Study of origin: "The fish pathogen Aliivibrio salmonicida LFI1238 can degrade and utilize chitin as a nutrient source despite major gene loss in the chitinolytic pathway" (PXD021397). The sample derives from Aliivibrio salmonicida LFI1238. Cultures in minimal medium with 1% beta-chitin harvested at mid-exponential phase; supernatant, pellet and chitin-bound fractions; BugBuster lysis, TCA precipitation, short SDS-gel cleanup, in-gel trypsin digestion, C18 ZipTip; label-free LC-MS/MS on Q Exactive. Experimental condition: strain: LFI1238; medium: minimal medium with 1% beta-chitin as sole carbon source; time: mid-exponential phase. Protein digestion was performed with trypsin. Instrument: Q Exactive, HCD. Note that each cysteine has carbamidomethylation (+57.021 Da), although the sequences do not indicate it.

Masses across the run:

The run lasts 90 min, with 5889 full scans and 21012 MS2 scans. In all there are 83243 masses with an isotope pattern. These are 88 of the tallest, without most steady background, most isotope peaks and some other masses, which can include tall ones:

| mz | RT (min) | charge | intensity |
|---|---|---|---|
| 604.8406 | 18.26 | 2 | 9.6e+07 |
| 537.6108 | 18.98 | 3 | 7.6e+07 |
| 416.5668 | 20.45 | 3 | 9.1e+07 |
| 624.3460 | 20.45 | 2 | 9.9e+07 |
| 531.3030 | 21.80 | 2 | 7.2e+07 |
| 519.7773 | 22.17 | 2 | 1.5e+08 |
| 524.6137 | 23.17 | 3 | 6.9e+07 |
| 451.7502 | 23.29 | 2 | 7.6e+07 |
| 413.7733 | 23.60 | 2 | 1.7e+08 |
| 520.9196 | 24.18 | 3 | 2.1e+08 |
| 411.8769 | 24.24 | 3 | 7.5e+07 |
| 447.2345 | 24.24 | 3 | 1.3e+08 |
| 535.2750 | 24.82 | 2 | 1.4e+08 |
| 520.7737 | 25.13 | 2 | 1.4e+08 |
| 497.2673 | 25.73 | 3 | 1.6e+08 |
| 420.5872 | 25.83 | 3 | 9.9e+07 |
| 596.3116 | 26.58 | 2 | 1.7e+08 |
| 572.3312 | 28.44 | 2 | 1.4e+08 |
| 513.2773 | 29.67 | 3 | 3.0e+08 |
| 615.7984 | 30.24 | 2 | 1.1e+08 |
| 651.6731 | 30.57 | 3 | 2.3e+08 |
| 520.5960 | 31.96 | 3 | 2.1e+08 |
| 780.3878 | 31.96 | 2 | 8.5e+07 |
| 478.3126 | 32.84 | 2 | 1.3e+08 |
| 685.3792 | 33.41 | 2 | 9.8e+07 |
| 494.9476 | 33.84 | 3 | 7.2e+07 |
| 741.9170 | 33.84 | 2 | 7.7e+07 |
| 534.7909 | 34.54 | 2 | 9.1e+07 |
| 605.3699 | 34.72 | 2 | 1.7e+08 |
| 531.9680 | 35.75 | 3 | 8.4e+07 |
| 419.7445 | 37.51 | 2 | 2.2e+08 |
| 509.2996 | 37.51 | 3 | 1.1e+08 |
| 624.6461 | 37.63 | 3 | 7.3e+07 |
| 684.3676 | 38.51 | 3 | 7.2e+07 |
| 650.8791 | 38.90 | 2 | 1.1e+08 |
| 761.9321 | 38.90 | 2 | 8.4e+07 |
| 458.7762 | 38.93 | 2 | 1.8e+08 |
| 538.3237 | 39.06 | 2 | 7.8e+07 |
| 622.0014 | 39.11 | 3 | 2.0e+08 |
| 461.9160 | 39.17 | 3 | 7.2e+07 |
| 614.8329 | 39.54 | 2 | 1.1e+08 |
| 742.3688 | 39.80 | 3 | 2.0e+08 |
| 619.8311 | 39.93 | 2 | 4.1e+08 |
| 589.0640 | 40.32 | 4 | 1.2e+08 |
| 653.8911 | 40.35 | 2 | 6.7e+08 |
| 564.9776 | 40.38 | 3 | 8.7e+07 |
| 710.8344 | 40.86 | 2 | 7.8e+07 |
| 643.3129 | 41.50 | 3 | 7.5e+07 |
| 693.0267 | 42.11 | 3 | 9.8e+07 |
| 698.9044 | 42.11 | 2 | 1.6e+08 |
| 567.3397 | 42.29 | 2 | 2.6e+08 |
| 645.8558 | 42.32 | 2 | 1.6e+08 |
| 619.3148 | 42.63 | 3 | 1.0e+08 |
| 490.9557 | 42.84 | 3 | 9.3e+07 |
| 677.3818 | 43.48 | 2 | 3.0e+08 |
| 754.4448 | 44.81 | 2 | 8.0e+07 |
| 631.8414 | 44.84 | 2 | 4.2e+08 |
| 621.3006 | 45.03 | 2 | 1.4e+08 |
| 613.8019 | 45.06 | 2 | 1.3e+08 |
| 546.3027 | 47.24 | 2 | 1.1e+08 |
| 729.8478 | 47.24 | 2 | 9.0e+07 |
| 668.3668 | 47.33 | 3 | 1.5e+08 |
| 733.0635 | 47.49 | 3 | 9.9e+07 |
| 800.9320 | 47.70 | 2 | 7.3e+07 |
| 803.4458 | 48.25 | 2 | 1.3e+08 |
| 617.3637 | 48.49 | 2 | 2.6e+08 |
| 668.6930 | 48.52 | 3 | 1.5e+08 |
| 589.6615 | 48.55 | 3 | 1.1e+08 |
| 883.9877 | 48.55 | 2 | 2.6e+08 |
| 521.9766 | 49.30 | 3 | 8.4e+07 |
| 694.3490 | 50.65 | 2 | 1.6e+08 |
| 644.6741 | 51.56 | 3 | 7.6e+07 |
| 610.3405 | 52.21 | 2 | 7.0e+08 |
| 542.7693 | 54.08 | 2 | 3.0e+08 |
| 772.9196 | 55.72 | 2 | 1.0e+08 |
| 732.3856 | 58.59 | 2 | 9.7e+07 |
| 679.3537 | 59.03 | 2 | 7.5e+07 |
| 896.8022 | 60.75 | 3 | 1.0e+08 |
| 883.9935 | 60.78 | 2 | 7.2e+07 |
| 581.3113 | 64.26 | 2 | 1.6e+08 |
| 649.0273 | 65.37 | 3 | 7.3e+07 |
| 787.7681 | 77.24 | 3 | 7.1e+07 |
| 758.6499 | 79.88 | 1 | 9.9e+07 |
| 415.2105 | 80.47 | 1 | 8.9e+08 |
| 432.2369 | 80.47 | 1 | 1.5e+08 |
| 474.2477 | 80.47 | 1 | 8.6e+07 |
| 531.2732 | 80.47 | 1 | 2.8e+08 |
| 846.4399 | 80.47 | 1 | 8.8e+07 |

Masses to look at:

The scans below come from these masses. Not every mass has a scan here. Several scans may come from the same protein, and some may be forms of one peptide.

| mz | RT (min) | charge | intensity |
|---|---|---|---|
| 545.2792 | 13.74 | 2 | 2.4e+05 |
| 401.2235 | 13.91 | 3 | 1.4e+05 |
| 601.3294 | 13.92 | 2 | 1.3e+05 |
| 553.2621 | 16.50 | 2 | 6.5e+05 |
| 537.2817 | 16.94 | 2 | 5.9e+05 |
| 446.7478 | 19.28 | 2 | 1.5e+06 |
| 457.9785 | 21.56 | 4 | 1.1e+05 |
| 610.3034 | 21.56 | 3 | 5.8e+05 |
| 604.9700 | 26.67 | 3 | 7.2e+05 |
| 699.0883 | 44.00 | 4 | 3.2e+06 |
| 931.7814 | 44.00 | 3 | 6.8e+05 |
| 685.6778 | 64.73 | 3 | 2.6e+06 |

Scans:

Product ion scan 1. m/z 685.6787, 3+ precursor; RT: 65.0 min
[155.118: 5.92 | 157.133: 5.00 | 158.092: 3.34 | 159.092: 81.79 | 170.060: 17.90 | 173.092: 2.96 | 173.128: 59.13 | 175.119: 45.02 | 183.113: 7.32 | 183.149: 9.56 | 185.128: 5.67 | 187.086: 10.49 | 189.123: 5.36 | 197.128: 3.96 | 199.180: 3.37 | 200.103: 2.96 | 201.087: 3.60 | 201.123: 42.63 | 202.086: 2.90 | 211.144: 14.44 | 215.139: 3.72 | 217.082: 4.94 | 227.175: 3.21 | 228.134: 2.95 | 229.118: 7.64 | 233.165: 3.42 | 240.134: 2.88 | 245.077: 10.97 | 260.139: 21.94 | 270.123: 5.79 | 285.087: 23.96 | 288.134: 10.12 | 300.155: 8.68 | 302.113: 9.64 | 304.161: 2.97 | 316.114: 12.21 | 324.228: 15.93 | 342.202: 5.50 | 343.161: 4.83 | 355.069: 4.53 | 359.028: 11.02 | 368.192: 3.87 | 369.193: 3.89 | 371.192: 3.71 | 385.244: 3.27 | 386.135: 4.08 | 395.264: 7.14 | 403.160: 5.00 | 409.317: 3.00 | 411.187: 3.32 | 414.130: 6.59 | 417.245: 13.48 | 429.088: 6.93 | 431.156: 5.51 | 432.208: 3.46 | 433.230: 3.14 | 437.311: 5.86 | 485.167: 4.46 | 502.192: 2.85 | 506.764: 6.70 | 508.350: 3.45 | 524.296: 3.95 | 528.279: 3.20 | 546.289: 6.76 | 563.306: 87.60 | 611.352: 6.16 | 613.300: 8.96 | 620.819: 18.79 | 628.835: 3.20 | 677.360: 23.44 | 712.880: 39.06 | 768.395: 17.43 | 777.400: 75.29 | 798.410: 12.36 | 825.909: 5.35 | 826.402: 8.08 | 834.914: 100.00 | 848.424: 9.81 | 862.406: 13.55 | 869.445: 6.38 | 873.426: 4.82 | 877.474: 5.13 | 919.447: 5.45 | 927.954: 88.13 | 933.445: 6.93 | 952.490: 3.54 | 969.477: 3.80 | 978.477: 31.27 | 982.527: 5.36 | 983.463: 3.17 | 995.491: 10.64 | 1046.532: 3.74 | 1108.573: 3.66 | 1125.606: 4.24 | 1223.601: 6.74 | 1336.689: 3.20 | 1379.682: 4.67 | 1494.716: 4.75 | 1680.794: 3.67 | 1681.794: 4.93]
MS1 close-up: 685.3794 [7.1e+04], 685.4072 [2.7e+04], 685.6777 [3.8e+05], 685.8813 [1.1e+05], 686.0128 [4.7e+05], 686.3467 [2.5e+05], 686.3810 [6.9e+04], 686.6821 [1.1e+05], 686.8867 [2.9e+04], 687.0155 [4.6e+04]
Ion assignments:
175.119	y1+ +R
304.161	y2+ +E
417.245	y3+ +L
546.289	y4+ +E
433.230	y6++ +YR
506.764	y7++ +F
1125.606	y8+ +L
563.306	y8++
620.819	y9++ +D
677.360	y10++ +L
712.880	y11++ +A
777.400	y12++ +E
834.914	y13++ +D
927.954	y14++ +W
978.477	y15++ +T
201.123	b2+ +VT
158.092	y1-NH3+
528.279	y4-H2O+
848.424	y6-NH3+
995.491	y7-NH3+
1108.573	y8-NH3+
1223.601	y9-NH3+
1336.689	y10-NH3+
768.395	y12-H2O++
825.909	y13-H2O++
826.402	y13-NH3++
919.447	y14-NH3++
969.477	y15-H2O++
183.113	b2-H2O+
369.193	b3-H2O+
173.128	a2+
157.133	int. AL-CO
173.092	int. EA-CO
185.128	int. AL
201.087	int. EA
217.082	int. DE-CO
229.118	int. LD
245.077	int. DE
260.139	int. TW-CO
270.123	int. TW-H2O
288.134	int. TW
300.155	int. ALD
302.113	int. WD
316.114	int. DEA
342.202	int. LDL
403.160	int. TWD
431.156	int. WDE
502.192	int. WDEA
159.092	imm W
Candidate: VTWDEALDLFYRELER
Confidence: very high
Next best: n/a
Protein: Trimethylamine-N-oxide reductase (torA, B6ES41)

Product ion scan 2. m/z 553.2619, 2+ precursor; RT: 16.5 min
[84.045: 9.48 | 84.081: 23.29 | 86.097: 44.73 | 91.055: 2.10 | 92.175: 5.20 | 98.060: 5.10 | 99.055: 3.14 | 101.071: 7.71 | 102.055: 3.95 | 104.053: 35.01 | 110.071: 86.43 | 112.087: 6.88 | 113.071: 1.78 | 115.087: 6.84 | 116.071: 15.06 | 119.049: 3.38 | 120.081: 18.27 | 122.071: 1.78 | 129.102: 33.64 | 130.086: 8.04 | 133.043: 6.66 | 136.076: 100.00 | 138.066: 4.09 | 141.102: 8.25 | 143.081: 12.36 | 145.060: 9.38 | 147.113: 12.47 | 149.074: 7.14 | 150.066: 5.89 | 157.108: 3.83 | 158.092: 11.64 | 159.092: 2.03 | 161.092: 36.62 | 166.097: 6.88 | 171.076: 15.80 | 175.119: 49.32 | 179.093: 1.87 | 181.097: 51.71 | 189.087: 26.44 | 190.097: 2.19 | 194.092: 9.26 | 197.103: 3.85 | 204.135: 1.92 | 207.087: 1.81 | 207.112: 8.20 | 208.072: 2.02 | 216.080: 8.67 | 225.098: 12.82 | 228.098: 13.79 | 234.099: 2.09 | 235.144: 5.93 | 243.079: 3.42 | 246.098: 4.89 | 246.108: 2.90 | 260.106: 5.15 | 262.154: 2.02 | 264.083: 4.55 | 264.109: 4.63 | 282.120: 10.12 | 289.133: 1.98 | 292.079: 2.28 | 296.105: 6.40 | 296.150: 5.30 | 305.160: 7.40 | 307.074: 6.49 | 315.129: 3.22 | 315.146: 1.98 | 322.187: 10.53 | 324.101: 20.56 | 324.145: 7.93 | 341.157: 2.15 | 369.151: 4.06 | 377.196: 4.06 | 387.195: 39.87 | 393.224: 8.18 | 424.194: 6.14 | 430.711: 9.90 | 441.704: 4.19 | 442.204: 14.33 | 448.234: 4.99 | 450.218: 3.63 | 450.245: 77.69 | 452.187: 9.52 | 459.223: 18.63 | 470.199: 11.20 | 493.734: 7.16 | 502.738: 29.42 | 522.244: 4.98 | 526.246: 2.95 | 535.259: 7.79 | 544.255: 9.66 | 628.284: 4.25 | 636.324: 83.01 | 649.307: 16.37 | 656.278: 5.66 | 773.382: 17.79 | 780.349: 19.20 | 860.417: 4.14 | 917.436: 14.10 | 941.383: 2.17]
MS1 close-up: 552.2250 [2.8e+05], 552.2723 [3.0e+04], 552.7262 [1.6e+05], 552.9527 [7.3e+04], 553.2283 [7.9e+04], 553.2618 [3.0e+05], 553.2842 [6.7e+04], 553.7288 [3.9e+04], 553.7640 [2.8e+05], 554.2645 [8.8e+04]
Ion assignments:
175.119	y1+ +R
322.187	y2+ +F
393.224	y3+ +A
450.245	y4+ +G
636.324	y5+ +W
773.382	y6+ +H
387.195	y6++
860.417	y7+ +S
430.711	y7++
917.436	y8+ +G
459.223	y8++
502.738	y9++ +S
189.087	b2+ +TS
246.108	b3+ +G
470.199	b5+ +SH
656.278	b6+ +W
157.108	y1-H2O+
158.092	y1-NH3+
305.160	y2-NH3+
450.218	y8-H2O++
493.734	y9-H2O++
171.076	b2-H2O+
228.098	b3-H2O+
315.129	b4-H2O+
452.187	b5-H2O+
161.092	a2+
442.204	a5+
628.284	a6+
544.255	parent-H2O++
145.060	int. SG
197.103	int. SH-CO
207.087	int. SH-H2O
225.098	int. SH
264.109	int. GSH-H2O
282.120	int. GSH
296.150	int. HW-CO
315.146	int. WGA
324.145	int. HW
369.151	int. SGSH
110.071	imm H
112.087	imm R-NH3
120.081	imm F
159.092	imm W
Candidate: TSGSHWGAFR
Confidence: very high
Next best: n/a
Protein: Trimethylamine-N-oxide reductase (torA, B6ES41)
Likely interfering peptide: YCMNSAAMR [z=2] - b2+ 324.101, y3+ 377.196, y4+ 448.234, y6+ 649.307, y7+ 780.349

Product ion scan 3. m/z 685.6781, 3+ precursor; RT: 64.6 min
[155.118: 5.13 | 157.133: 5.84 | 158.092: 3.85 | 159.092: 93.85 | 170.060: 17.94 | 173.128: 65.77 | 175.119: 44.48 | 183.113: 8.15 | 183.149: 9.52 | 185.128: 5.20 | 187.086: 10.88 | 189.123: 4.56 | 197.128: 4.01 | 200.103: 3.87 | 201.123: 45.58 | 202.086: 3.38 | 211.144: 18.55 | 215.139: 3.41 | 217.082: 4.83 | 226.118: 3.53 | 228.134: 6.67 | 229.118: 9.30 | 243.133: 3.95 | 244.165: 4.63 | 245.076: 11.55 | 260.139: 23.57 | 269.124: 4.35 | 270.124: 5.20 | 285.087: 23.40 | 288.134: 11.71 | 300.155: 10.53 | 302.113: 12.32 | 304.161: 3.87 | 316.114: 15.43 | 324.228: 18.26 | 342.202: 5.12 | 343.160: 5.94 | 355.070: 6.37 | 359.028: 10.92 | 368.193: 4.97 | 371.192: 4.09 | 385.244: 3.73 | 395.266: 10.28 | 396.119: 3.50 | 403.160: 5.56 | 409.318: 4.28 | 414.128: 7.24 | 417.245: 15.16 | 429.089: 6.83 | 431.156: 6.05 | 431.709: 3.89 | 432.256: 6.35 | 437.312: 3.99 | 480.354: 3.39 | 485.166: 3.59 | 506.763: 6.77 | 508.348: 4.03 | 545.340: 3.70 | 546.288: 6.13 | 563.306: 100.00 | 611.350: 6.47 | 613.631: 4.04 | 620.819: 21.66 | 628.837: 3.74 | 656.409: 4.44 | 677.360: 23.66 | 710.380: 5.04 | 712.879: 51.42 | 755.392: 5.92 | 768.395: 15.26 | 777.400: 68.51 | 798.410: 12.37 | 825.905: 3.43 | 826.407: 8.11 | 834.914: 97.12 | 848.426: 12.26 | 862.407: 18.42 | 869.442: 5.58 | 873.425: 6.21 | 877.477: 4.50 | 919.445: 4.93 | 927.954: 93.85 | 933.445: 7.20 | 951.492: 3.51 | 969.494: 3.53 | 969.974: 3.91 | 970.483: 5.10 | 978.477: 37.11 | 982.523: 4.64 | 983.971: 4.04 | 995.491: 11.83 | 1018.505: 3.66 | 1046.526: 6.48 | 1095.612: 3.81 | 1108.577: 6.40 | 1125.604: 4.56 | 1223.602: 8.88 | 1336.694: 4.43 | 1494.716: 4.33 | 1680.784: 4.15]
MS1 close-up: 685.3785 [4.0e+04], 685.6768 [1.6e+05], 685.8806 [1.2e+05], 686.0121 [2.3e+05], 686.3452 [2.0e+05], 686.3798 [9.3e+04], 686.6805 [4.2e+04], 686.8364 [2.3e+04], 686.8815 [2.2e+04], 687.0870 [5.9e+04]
Same precursor as scan 1 and at about the same time. Shared peaks include that scan's y8++, y9++, y10++, y11++, y12++, y13++, y14++ and y15++.
Ion assignments:
175.119	y1+ +R
304.161	y2+ +E
417.245	y3+ +L
546.288	y4+ +E
506.763	y7++ +FYR
1125.604	y8+ +L
563.306	y8++
620.819	y9++ +D
677.360	y10++ +L
712.879	y11++ +A
777.400	y12++ +E
834.914	y13++ +D
927.954	y14++ +W
978.477	y15++ +T
201.123	b2+ +VT
158.092	y1-NH3+
848.426	y6-NH3+
995.491	y7-NH3+
1108.577	y8-NH3+
1223.602	y9-NH3+
1336.694	y10-NH3+
768.395	y12-H2O++
825.905	y13-H2O++
826.407	y13-NH3++
919.445	y14-NH3++
183.113	b2-H2O+
173.128	a2+
157.133	int. AL-CO
185.128	int. AL
215.139	int. EL-CO
217.082	int. DE-CO
229.118	int. LD
243.133	int. EL
245.076	int. DE
260.139	int. TW-CO
270.124	int. TW-H2O
288.134	int. TW
300.155	int. ALD
302.113	int. WD
316.114	int. DEA
342.202	int. LDL
403.160	int. TWD
431.156	int. WDE
159.092	imm W
Candidate: VTWDEALDLFYRELER
Confidence: very high
Next best: n/a
Protein: Trimethylamine-N-oxide reductase (torA, B6ES41)

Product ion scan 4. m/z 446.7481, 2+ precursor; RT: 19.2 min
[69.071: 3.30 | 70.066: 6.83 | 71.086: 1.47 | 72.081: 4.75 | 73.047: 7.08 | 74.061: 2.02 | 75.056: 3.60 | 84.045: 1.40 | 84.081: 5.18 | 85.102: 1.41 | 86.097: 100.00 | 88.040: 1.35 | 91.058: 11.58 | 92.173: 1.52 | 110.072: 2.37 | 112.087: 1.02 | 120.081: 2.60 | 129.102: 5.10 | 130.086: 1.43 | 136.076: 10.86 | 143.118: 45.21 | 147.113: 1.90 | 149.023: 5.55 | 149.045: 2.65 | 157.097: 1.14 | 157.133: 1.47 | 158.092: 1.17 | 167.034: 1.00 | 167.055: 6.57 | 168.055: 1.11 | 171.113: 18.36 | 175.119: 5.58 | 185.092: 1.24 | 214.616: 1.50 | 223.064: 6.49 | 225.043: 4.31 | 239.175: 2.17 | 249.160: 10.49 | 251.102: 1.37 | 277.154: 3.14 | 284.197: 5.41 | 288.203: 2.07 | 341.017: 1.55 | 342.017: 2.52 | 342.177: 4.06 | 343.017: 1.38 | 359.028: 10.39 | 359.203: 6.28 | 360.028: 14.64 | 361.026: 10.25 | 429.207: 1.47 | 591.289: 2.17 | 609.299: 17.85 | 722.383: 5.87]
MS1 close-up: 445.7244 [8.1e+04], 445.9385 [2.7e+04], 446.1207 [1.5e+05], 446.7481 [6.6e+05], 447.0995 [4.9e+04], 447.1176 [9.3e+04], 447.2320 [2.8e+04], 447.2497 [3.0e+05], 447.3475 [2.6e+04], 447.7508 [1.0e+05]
Ion assignments:
175.119	y1+ +R
359.203	y3+ +PS
609.299	y5+ +YS
722.383	y6+ +I
171.113	b2+ +GI
284.197	b3+ +I
158.092	y1-NH3+
342.177	y3-NH3+
429.207	y4-NH3+
214.616	y4-H2O++
591.289	y5-H2O+
143.118	a2+
157.097	int. SP-CO
185.092	int. SP
249.160	int. IY-CO
251.102	int. YS
277.154	int. IY
70.066	imm P
86.097	imm L/I
112.087	imm R-NH3
136.076	imm Y
Candidate: GIIYSPSR
Confidence: high
Next best: n/a
Protein: Trimethylamine-N-oxide reductase (torA, B6ES41)

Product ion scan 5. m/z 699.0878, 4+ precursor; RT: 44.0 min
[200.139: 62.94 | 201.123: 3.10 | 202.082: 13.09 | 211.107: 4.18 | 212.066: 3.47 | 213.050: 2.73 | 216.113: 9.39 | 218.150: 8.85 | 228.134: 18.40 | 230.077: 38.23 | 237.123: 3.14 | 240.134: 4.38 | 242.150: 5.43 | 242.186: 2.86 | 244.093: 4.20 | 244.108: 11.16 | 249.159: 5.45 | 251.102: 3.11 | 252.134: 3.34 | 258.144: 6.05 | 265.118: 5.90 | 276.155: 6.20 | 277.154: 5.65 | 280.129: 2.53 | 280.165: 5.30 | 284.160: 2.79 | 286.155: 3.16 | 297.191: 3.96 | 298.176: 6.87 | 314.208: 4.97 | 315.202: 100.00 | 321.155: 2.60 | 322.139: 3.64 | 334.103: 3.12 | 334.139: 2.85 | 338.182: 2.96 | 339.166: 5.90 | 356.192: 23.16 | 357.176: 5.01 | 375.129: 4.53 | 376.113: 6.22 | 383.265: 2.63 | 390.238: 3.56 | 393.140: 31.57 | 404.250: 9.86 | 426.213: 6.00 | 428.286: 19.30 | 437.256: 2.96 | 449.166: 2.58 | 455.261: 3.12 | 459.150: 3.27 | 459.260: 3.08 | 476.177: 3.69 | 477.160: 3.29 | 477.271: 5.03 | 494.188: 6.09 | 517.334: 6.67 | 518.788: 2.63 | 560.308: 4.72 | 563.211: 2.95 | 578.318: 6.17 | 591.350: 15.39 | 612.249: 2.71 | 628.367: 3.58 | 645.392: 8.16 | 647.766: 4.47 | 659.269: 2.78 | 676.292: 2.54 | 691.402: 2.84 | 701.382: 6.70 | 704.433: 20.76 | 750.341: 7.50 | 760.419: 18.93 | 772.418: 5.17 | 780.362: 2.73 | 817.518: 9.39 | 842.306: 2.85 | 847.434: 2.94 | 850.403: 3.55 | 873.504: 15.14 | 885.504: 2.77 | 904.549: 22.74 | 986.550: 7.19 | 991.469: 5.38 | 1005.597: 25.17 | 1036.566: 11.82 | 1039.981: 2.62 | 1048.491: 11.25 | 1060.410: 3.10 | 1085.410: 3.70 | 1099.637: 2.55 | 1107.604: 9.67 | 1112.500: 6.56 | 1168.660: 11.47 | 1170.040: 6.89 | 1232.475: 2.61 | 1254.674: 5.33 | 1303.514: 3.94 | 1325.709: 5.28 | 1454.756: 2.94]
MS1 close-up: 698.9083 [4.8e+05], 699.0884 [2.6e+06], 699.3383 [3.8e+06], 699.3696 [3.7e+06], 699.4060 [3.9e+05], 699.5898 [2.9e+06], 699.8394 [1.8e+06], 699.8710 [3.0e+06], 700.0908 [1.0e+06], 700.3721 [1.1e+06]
Ion assignments:
276.155	y2+ +EK
404.250	y3+ +K
517.334	y4+ +L
645.392	y5+ +Q
760.419	y6+ +D
873.504	y7+ +L
437.256	y7++
1036.566	y8+ +Y
518.788	y8++
1107.604	y9+ +A
1254.674	y10+ +F
1325.709	y11+ +A
1454.756	y12+ +E
991.469	y16++
1048.491	y17++ +N
1170.040	y19++ +GW
780.362	y19+++
228.134	b2+ +NL
356.192	b3+ +Q
455.261	b4+ +V
258.144	y2-H2O+
628.367	y5-NH3+
1039.981	y17-NH3++
211.107	b2-NH3+
338.182	b3-H2O+
339.166	b3-NH3+
200.139	a2+
357.176	int. LDQ
Candidate: NLQVGWNCETHEAFAYLDQLKEK
Confidence: very high
Next best: n/a
Protein: Trimethylamine-N-oxide reductase (torA, B6ES41)

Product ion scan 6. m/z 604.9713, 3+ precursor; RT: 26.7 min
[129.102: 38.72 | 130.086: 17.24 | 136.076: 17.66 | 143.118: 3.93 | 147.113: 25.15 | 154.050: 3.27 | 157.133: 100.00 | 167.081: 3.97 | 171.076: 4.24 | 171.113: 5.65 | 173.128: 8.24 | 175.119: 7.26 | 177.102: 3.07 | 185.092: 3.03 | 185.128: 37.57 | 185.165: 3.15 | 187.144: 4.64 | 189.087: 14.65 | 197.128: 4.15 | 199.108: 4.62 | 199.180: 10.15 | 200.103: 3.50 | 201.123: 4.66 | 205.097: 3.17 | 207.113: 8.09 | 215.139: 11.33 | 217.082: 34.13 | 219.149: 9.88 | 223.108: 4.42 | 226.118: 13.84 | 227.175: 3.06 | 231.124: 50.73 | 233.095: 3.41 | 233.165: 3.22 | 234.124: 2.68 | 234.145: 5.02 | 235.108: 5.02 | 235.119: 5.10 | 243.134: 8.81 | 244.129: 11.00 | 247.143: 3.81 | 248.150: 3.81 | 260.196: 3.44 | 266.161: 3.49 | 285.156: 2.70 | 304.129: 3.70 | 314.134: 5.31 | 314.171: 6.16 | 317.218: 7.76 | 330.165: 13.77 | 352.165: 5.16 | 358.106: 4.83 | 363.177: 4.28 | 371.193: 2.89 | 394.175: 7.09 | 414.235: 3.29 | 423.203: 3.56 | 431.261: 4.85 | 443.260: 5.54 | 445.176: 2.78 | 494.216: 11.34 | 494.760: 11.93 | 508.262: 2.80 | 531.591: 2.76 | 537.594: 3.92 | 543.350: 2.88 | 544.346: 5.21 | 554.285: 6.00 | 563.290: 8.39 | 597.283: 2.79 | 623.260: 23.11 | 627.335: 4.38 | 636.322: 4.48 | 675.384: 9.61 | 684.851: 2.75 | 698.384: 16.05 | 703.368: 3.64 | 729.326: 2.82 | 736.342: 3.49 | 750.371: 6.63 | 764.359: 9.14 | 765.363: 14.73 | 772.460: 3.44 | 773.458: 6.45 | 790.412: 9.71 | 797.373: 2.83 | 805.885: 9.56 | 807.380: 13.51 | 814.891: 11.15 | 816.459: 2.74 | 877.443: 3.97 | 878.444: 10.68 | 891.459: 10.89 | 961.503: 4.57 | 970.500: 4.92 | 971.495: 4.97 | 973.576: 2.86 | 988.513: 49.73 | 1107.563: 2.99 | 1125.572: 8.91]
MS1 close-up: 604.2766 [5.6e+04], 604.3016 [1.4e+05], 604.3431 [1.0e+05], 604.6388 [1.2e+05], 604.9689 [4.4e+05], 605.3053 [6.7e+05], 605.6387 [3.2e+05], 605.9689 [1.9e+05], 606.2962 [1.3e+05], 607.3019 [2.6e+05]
Ion assignments:
147.113	y1+ +K
260.196	y2+ +I
317.218	y3+ +G
431.261	y4+ +N
544.346	y5+ +L
675.384	y6+ +M
790.412	y7+ +D
891.459	y8+ +T
988.513	y9+ +P
494.760	y9++
1125.572	y10+ +H
563.290	y10++
627.335	y11++ +K
684.851	y12++ +D
750.371	y13++ +M
814.891	y14++ +E
185.128	b2+ +AL
314.171	b3+ +E
129.102	y1-H2O+
130.086	y1-NH3+
414.235	y4-NH3+
970.500	y9-H2O+
1107.563	y10-H2O+
554.285	y10-H2O++
805.885	y14-H2O++
807.380	b7-H2O+
157.133	a2+
143.118	int. GI-CO
171.113	int. GI
199.108	int. PT
215.139	int. LE-CO
235.119	int. HP
243.134	int. LE
244.129	int. DK
266.161	int. KH
285.156	int. LNG
314.134	int. PTD
445.176	int. PTDM
971.495	y9-H2O+ isotope
Candidate: ALEMDKHPTDMLNGIK
Confidence: very high
Next best: n/a
Protein: Trimethylamine-N-oxide reductase (torA, B6ES41)
Likely interfering peptide: SELIEQLCSK [z=2] - b2+ 217.082, y2+ 234.145, b3+ 330.165, y3+ 394.175, y6+ 764.359, y7+ 877.443

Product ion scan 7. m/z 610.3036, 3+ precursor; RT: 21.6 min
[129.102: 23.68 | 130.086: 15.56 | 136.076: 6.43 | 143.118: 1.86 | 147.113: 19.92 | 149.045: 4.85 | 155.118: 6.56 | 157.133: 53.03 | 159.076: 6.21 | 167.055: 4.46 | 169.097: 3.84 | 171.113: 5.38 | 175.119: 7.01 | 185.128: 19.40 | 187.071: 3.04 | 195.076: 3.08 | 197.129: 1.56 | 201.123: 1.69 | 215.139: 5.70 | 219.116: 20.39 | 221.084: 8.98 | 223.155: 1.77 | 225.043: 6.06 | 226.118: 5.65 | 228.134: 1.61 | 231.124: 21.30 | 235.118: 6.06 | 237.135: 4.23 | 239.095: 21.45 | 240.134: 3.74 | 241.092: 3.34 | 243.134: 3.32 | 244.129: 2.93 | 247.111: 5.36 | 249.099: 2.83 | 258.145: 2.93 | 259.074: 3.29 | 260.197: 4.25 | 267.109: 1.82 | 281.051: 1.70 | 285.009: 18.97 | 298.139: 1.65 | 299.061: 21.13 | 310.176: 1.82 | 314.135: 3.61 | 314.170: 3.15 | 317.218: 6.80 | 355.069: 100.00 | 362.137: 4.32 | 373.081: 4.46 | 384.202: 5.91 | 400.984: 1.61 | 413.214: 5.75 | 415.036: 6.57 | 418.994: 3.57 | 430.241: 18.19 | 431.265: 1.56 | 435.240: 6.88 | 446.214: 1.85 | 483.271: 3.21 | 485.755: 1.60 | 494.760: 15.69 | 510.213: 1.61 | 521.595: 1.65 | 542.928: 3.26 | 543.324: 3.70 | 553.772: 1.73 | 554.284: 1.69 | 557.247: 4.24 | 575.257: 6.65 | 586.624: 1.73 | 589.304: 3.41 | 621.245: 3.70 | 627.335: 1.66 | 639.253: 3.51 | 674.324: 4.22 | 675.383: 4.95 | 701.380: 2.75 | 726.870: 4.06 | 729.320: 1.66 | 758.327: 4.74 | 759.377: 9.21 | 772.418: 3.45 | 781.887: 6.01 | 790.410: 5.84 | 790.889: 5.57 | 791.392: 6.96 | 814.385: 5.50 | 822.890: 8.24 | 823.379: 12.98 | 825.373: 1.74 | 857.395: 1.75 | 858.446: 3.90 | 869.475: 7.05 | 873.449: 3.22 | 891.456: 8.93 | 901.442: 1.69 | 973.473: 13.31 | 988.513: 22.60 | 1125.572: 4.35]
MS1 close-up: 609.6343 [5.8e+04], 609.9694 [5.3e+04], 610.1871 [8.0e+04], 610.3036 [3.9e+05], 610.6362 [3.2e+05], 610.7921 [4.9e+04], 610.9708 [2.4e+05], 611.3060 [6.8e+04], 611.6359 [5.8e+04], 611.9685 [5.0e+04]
Against scan 6, this peptide measures about 16.00 Da heavier. Shared peaks include that scan's y4+, y6+, y7+, y8+, y9+, y9++, y10+ and y11++. Shifted by that mass, divided by the ion's charge: that scan's y14++ to 822.890.
Ion assignments:
147.113	y1+ +K
260.197	y2+ +I
317.218	y3+ +G
431.265	y4+ +N
675.383	y6+ +ML
790.410	y7+ +D
891.456	y8+ +T
988.513	y9+ +P
494.760	y9++
1125.572	y10+ +H
627.335	y11++ +K
822.890	y14++ +EM[+15.9949]D
586.624	y15+++ +L
185.128	b2+ +AL
314.170	b3+ +E
129.102	y1-H2O+
130.086	y1-NH3+
873.449	y8-H2O+
485.755	y9-H2O++
554.284	y10-H2O++
790.889	y14-CH4SO++
823.379	b7-H2O+
157.133	a2+
314.135	int. PTD
791.392	y14-CH4SO++ isotope
Candidate: ALEM[+15.9949]DKHPTDMLNGIK
Confidence: very high
Next best: n/a
Protein: Trimethylamine-N-oxide reductase (torA, B6ES41)

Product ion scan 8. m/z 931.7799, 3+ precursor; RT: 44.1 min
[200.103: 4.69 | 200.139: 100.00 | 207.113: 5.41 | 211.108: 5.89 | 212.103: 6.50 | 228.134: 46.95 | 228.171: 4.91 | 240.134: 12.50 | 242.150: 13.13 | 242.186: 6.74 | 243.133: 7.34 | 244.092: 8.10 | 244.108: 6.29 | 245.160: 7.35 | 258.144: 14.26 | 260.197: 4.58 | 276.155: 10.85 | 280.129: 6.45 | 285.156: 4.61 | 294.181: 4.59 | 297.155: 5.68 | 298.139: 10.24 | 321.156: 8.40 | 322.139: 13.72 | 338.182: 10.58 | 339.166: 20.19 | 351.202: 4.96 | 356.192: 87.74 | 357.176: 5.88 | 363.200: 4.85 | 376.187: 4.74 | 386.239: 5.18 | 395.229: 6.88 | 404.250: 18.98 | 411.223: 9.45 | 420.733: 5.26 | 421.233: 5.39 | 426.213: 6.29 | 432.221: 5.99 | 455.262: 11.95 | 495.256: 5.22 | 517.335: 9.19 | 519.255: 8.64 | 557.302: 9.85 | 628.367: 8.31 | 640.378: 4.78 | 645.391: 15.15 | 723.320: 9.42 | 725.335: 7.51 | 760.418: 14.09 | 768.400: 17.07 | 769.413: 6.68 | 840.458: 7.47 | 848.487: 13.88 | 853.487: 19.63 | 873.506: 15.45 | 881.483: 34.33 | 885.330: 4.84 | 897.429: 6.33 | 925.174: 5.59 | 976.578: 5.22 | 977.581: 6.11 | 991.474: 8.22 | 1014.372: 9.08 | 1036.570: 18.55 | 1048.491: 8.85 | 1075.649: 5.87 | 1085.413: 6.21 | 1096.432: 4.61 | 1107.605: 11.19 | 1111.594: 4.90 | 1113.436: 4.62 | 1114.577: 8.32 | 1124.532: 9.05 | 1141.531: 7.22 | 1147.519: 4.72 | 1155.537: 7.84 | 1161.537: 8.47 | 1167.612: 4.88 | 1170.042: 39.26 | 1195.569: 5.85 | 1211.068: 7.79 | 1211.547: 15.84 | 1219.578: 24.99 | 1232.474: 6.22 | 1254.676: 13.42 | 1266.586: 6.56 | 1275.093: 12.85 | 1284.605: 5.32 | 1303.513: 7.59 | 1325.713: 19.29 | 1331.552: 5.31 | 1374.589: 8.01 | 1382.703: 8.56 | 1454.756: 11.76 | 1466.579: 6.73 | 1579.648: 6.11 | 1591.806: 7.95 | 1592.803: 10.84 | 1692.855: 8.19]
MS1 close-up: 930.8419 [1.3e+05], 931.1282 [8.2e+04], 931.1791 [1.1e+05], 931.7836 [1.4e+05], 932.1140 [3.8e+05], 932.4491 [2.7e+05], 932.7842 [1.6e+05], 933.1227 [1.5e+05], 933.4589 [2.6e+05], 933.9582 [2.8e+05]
The same neutral mass as scan 5, in a different charge state and at about the same time. Shared peaks include that scan's y8+, y9+, y10+, y11+, y12+, y16++, y17++ and y19++.
Ion assignments:
276.155	y2+ +EK
404.250	y3+ +K
517.335	y4+ +L
645.391	y5+ +Q
760.418	y6+ +D
873.506	y7+ +L
1036.570	y8+ +Y
1107.605	y9+ +A
1254.676	y10+ +F
1325.713	y11+ +A
1454.756	y12+ +E
1591.806	y13+ +H
1692.855	y14+ +T
991.474	y16++ +CE
1048.491	y17++ +N
1141.531	y18++ +W
1170.042	y19++ +G
1219.578	y20++ +V
228.134	b2+ +NL
356.192	b3+ +Q
455.262	b4+ +V
258.144	y2-H2O+
386.239	y3-H2O+
628.367	y5-NH3+
1161.537	y19-NH3++
1211.068	y20-NH3++
1275.093	y21-NH3++
211.108	b2-NH3+
338.182	b3-H2O+
339.166	b3-NH3+
495.256	b5-NH3+
200.139	a2+
242.150	int. LQ
242.186	int. LK
244.092	int. DQ
244.108	int. GW
285.156	int. QVG
357.176	int. LDQ
1592.803	y13+ isotope
Candidate: NLQVGWNCETHEAFAYLDQLKEK
Confidence: very high
Next best: n/a
Protein: Trimethylamine-N-oxide reductase (torA, B6ES41)

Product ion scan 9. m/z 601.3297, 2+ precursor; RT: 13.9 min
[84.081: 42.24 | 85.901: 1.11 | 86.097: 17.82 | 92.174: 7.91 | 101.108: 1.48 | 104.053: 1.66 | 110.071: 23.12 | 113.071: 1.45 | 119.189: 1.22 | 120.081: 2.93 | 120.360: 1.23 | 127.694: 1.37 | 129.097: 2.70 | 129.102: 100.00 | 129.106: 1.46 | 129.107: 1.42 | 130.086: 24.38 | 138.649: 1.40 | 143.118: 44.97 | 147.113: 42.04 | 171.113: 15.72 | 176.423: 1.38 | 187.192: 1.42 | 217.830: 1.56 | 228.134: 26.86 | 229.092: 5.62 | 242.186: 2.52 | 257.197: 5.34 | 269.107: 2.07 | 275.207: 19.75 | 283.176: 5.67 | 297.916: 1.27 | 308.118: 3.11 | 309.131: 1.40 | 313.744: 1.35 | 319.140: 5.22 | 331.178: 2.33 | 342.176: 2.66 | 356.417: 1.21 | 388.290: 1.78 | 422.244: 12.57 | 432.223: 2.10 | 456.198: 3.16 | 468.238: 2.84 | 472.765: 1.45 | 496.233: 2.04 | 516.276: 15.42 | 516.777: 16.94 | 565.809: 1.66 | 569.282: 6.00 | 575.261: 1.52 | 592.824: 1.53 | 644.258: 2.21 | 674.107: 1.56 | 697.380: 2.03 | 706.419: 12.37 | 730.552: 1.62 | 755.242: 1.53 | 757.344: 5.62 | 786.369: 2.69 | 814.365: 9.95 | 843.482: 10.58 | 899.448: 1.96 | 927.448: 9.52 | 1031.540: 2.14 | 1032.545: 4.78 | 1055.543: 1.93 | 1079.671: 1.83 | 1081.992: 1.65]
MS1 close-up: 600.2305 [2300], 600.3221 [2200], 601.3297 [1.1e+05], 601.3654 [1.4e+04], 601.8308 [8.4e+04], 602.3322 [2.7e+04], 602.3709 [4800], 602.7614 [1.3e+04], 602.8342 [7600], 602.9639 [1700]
Ion assignments:
147.113	y1+ +K
275.207	y2+ +K
388.290	y3+ +I
706.419	y6+ +GNF
843.482	y7+ +H
422.244	y7++
1031.540	y9+ +GM
516.276	y9++
565.809	y10++ +V
171.113	b2+ +AV
228.134	b3+ +G
496.233	b5+ +MH
814.365	b8+ +GNF
927.448	b9+ +I
1055.543	b10+ +K
129.102	y1-H2O+
130.086	y1-NH3+
257.197	y2-H2O+
143.118	a2+
468.238	a5+
786.369	a8+
899.448	a9+
242.186	int. IK
269.107	int. MH
309.131	int. HGN
319.140	int. GNF
432.223	int. GNFI
456.198	int. HGNF
84.081	imm K-NH3
86.097	imm L/I
101.108	imm K
104.053	imm M
110.071	imm H
120.081	imm F
516.777	y9++ isotope
Candidate: AVGMHGNFIKK
Confidence: very high
Next best: n/a
Protein: Trimethylamine-N-oxide reductase (torA, B6ES41)

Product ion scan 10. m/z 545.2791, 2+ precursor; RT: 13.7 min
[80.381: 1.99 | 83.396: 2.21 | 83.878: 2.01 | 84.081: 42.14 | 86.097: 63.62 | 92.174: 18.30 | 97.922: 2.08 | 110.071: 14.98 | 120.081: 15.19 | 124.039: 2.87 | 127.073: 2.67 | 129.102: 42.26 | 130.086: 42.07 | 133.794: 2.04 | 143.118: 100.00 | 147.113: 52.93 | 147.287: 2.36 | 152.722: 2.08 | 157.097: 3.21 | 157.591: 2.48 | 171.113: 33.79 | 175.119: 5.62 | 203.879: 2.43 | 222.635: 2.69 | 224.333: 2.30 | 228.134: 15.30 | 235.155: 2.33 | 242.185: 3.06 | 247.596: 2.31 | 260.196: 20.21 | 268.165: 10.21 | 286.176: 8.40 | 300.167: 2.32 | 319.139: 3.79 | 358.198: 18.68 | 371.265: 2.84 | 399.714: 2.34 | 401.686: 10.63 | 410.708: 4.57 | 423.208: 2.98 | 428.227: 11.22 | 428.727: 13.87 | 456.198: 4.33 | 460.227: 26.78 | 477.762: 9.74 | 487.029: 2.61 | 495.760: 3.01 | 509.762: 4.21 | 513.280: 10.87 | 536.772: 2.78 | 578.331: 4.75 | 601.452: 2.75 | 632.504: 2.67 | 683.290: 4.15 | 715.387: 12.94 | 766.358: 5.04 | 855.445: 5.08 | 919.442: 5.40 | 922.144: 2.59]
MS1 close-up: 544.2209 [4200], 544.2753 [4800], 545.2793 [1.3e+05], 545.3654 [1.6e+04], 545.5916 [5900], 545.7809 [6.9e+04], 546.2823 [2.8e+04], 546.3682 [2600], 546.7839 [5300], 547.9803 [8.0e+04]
Relative to scan 9, the neutral mass is about 112.10 Da lighter. Recurring here: that scan's b2+, b3+ and y1+. Shifted by that mass, divided by the ion's charge: scan 9's y9+ to 919.442 (y8+ here), y9++ to 460.227 (y8++ here), y10++ to 509.762 (y9++ here).
Ion assignments:
147.113	y1+ +K
260.196	y2+ +I
578.331	y5+ +GNF
715.387	y6+ +H
358.198	y6++
919.442	y8+ +GM[+15.9949]
460.227	y8++
509.762	y9++ +V
171.113	b2+ +AV
228.134	b3+ +G
683.290	b7+
129.102	y1-H2O+
130.086	y1-NH3+
242.185	y2-H2O+
423.208	y7-NH3++
855.445	y8-CH4SO+
428.227	y8-CH4SO++
477.762	y9-CH4SO++
766.358	b8-CH4SO+
143.118	a2+
513.280	parent-CH4SO++
536.772	parent-NH3++
157.097	int. VG
319.139	int. GNF
456.198	int. HGNF
84.081	imm K-NH3
86.097	imm L/I
110.071	imm H
120.081	imm F
Candidate: AVGM[+15.9949]HGNFIK
Confidence: very high
Next best: n/a
Protein: Trimethylamine-N-oxide reductase (torA, B6ES41)

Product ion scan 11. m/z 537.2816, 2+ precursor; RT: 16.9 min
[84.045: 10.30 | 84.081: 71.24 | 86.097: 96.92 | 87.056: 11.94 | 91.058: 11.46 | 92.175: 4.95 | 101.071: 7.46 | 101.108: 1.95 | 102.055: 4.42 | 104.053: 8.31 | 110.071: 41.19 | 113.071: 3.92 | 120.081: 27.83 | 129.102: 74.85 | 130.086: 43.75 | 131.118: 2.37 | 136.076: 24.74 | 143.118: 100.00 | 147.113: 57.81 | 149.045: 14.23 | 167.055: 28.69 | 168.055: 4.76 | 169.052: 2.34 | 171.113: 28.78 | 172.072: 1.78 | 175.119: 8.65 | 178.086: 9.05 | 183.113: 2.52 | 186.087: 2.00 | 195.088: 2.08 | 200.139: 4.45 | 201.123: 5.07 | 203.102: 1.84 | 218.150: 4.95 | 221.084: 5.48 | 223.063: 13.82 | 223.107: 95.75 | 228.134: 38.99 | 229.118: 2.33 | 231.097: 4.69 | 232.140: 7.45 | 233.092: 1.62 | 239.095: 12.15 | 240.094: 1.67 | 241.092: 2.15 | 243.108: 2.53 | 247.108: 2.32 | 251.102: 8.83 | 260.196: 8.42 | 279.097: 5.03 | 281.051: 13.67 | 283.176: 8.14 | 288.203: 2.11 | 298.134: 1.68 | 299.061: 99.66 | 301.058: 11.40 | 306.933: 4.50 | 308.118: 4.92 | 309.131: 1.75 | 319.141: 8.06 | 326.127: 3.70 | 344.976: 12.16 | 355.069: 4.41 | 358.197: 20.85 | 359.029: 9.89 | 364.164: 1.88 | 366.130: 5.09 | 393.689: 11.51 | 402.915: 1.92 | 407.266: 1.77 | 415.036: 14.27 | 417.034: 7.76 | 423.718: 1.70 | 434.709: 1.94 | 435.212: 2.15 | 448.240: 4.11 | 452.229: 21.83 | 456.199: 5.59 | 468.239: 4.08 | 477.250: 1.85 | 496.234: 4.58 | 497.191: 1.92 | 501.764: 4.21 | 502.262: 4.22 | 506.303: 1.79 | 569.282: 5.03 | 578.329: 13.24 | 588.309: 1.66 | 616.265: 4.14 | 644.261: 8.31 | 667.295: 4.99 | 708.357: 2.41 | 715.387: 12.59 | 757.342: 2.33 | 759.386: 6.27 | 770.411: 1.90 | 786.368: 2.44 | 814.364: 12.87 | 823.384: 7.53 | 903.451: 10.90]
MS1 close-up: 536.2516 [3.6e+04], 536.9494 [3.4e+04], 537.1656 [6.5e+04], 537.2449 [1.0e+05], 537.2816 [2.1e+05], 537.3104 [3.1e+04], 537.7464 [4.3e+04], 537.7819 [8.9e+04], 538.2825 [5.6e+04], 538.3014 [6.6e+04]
Compared with scan 10, the neutral mass is about 15.99 Da lighter. The peaks in common include scan 10's b2+, b3+, y1+, y2+, y5+, y6+ and y6++. Moved by the same mass, divided by the ion's charge: that scan's b7+ to 667.295, y8+ to 903.451, y8++ to 452.229, y9++ to 501.764.
Ion assignments:
147.113	y1+ +K
260.196	y2+ +I
407.266	y3+ +F
578.329	y5+ +GN
715.387	y6+ +H
358.197	y6++
423.718	y7++ +M
903.451	y8+ +G
452.229	y8++
501.764	y9++ +V
171.113	b2+ +AV
228.134	b3+ +G
496.234	b5+ +MH
667.295	b7+ +GN
814.364	b8+ +F
129.102	y1-H2O+
130.086	y1-NH3+
143.118	a2+
200.139	a3+
468.239	a5+
786.368	a8+
172.072	int. GN
195.088	int. HG
309.131	int. HGN
319.141	int. GNF
326.127	int. GMH
456.199	int. HGNF
84.081	imm K-NH3
86.097	imm L/I
87.056	imm N
101.108	imm K
104.053	imm M
110.071	imm H
120.081	imm F
502.262	y9++ isotope
Candidate: AVGMHGNFIK
Confidence: very high
Next best: n/a
Protein: Trimethylamine-N-oxide reductase (torA, B6ES41)
Likely interfering peptide: SYDLM[+15.9949]TEAK [z=2] - y2+ 218.150, b2+ 251.102, b3+ 366.130, y4+ 448.240, y6+ 708.357, y7+ 823.384

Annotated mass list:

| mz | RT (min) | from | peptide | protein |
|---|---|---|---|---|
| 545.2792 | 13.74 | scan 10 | AVGM[+15.9949]HGNFIK | torA |
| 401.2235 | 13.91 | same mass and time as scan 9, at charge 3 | AVGMHGNFIKK | torA |
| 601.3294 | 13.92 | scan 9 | AVGMHGNFIKK | torA |
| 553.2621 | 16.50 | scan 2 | TSGSHWGAFR | torA |
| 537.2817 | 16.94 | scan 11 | AVGMHGNFIK | torA |
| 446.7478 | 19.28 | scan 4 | GIIYSPSR | torA |
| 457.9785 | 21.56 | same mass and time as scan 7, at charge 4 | ALEM[+15.9949]DKHPTDMLNGIK | torA |
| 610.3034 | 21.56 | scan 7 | ALEM[+15.9949]DKHPTDMLNGIK | torA |
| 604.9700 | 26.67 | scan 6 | ALEMDKHPTDMLNGIK | torA |
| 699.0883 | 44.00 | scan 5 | NLQVGWNCETHEAFAYLDQLKEK | torA |
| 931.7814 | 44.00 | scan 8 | NLQVGWNCETHEAFAYLDQLKEK | torA |
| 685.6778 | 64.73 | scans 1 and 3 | VTWDEALDLFYRELER | torA |

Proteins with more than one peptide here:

- Scans 1, 2, 3, 4, 5, 6, 7, 8, 9, 10 and 11: 7 peptides of Trimethylamine-N-oxide reductase (torA, B6ES41). These scans cover residues 42-51, 64-87, 116-131, 164-174 and 223-245 of its 820 residues.